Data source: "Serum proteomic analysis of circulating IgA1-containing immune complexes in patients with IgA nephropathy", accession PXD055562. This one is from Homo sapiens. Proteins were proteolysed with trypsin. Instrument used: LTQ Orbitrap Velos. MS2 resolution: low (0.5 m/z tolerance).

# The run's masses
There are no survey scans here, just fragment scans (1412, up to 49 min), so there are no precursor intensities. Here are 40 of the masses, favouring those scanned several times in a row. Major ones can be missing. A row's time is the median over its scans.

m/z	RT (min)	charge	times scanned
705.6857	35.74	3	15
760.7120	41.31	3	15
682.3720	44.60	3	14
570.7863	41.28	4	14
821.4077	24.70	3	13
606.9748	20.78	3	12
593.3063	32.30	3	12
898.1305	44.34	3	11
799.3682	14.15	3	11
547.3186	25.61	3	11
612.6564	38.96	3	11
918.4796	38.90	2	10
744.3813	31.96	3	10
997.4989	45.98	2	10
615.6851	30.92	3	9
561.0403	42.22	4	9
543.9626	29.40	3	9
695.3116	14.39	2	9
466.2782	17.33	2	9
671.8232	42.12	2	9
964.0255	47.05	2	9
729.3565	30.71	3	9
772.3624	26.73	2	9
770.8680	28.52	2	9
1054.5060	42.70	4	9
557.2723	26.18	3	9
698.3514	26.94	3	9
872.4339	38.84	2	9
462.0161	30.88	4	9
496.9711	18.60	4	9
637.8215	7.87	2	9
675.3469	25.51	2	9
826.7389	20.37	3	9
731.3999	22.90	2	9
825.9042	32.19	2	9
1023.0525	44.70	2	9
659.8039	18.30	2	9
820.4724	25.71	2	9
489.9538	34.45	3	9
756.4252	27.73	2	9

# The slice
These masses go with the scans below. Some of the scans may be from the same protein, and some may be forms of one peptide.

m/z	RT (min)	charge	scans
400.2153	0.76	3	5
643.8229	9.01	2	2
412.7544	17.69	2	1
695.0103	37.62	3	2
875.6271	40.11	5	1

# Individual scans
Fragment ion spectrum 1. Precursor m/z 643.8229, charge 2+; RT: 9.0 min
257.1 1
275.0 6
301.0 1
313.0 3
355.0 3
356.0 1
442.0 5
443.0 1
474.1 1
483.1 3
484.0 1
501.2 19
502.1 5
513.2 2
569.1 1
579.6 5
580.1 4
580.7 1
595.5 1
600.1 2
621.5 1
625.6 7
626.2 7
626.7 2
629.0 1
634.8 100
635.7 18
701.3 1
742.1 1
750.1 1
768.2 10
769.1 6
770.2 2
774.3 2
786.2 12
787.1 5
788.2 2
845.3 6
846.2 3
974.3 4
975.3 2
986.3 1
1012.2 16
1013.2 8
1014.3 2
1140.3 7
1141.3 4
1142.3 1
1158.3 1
Rank 1: KEYM(ox)DSLEKK
Confidence in the match: tentative
Protein: Cyclic AMP-responsive element-binding protein 3-like protein 2 (CREB3L2, Q70SY1), if the peptide is right
Peak labels:
634.8	p-H2O++
1012.2	b8
1013.2	b8 iso1
275.0	y2
442.0	b7++
579.6	y9++

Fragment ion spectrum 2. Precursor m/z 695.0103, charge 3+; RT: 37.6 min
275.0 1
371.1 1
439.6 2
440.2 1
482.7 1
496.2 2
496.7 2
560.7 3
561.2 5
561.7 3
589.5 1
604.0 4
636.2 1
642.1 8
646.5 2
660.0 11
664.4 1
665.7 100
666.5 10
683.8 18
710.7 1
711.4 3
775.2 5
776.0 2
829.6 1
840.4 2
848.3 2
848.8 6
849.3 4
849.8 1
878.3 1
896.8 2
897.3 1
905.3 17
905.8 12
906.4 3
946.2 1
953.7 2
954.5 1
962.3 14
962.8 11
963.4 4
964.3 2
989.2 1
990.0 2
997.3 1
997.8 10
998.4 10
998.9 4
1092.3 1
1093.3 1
Rank 1: LSGQNAM(ox)GSQDSLLEITFR
Confidence in the match: leaning
Protein: Carboxyl-terminal PDZ ligand of neuronal nitric oxide synthase protein (NOS1AP, O75052), if the peptide is right
Peak labels:
665.7	y5
683.8	y12++
905.3	y16-NH3++
775.2	b8
849.3	y15++

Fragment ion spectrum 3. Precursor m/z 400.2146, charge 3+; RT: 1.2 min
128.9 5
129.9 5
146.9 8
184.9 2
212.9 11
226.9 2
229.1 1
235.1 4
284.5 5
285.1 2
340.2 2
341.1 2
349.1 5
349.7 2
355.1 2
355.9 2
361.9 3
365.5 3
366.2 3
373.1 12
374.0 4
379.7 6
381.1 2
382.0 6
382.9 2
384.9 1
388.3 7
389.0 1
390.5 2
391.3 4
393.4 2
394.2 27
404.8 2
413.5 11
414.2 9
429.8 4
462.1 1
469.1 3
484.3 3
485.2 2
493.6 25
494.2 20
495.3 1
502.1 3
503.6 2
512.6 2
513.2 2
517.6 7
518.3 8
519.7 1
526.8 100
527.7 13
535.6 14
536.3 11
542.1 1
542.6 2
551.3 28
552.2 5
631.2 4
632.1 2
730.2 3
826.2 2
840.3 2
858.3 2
Rank 1: SFVAYEELIK
Confidence in the match: fairly confident
Protein: tRNA (adenine(58)-N(1))-methyltransferase catalytic subunit TRMT61A (TRMT61A, Q96FX7)
Peak labels:
526.8	b9++
394.2	p-H2O+++
373.1	y3
413.5	b7++
146.9	y1
128.9	y1-H2O
284.5	b5++
349.1	b6++
631.2	y5
235.1	b2
374.0	y3 iso1
502.1	y4
484.3	y4-H2O
632.1	y5 iso1

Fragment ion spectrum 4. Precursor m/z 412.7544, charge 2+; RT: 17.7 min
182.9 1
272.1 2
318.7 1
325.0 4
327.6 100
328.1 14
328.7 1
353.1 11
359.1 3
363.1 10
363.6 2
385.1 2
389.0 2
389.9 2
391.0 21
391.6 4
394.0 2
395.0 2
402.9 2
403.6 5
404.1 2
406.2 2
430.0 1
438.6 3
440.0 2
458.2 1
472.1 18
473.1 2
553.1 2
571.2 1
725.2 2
Rank 1: (ac)-AGGVLPLR
Confidence in the match: tentative
Protein: TM2 domain-containing protein 3 (TM2D3, Q9BRN9), if the peptide is right
Peak labels:
327.6	y6++
403.6	p-H2O++
385.1	y3

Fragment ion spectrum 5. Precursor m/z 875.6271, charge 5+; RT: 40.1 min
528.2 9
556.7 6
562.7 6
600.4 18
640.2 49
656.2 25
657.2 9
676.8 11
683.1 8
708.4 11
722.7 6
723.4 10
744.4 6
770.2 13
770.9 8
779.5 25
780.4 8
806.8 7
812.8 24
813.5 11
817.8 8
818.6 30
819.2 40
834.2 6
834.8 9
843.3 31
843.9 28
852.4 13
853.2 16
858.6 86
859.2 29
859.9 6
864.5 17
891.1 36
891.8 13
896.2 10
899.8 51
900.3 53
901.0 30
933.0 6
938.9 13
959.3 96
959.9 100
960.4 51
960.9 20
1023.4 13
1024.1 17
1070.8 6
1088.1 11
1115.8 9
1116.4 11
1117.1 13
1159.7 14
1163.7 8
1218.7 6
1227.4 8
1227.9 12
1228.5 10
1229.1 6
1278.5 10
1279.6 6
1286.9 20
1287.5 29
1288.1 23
Rank 1: REAEEWLAVQTEELNQQQLSSAEQLQGCQM(ox)EILELKR
Confidence in the match: tentative
Protein: Keratin, type I cytoskeletal 40 (KRT40, Q6A162) (or a close relative), if the peptide is right
Peak labels:
899.8	b15++
640.2	y10++
843.3	b14++
853.2	y14++
1278.5	y10
1279.6	y10 iso1

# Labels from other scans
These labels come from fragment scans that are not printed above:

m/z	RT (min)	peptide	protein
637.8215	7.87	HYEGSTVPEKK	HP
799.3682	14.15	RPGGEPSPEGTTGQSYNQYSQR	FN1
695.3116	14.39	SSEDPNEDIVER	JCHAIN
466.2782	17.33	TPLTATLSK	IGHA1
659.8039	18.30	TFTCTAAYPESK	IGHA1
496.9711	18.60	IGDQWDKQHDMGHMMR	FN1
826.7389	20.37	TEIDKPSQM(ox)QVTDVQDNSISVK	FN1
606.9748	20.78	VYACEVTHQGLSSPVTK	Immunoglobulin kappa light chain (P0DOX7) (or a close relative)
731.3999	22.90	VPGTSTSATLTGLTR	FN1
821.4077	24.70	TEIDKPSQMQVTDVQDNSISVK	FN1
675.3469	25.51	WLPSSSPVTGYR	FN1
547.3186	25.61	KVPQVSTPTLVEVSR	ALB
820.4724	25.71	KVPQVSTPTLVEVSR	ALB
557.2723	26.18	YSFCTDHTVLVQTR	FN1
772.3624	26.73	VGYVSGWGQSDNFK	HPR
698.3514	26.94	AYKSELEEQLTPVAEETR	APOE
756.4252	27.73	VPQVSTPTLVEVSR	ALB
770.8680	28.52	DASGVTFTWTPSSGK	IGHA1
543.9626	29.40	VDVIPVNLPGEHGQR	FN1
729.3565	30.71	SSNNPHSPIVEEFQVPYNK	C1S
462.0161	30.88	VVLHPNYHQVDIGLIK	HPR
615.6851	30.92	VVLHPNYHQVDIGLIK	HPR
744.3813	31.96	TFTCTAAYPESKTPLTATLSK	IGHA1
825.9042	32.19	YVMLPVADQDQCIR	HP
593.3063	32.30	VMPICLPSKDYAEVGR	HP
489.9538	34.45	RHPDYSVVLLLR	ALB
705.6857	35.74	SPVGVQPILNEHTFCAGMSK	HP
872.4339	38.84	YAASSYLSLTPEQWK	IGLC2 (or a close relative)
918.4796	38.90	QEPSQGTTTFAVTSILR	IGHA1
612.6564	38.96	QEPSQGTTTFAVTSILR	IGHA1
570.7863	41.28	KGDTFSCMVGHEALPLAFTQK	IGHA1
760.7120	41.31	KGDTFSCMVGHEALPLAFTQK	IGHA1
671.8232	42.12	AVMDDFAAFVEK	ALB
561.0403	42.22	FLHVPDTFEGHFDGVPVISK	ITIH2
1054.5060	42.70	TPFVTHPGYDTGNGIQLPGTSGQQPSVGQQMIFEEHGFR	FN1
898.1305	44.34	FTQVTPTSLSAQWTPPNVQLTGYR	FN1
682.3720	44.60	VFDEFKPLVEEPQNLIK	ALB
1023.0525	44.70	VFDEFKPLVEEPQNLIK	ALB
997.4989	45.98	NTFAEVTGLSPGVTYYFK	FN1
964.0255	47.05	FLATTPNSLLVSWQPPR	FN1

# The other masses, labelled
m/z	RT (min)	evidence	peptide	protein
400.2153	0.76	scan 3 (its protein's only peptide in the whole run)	SFVAYEELIK	TRMT61A (rests on one peptide)
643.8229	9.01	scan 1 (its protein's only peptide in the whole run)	KEYM(ox)DSLEKK (uncertain)	CREB3L2, if the peptide is right (rests on one peptide)
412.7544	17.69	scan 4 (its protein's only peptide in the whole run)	(ac)-AGGVLPLR (uncertain)	TM2D3, if the peptide is right (rests on one peptide)
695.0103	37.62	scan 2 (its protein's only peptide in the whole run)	LSGQNAM(ox)GSQDSLLEITFR (uncertain)	NOS1AP, if the peptide is right (rests on one peptide)
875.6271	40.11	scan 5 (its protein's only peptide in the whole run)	REAEEWLAVQTEELNQQQLSSAEQLQGCQM(ox)EILELKR (uncertain)	KRT40 (or a close relative), if the peptide is right (rests on one peptide)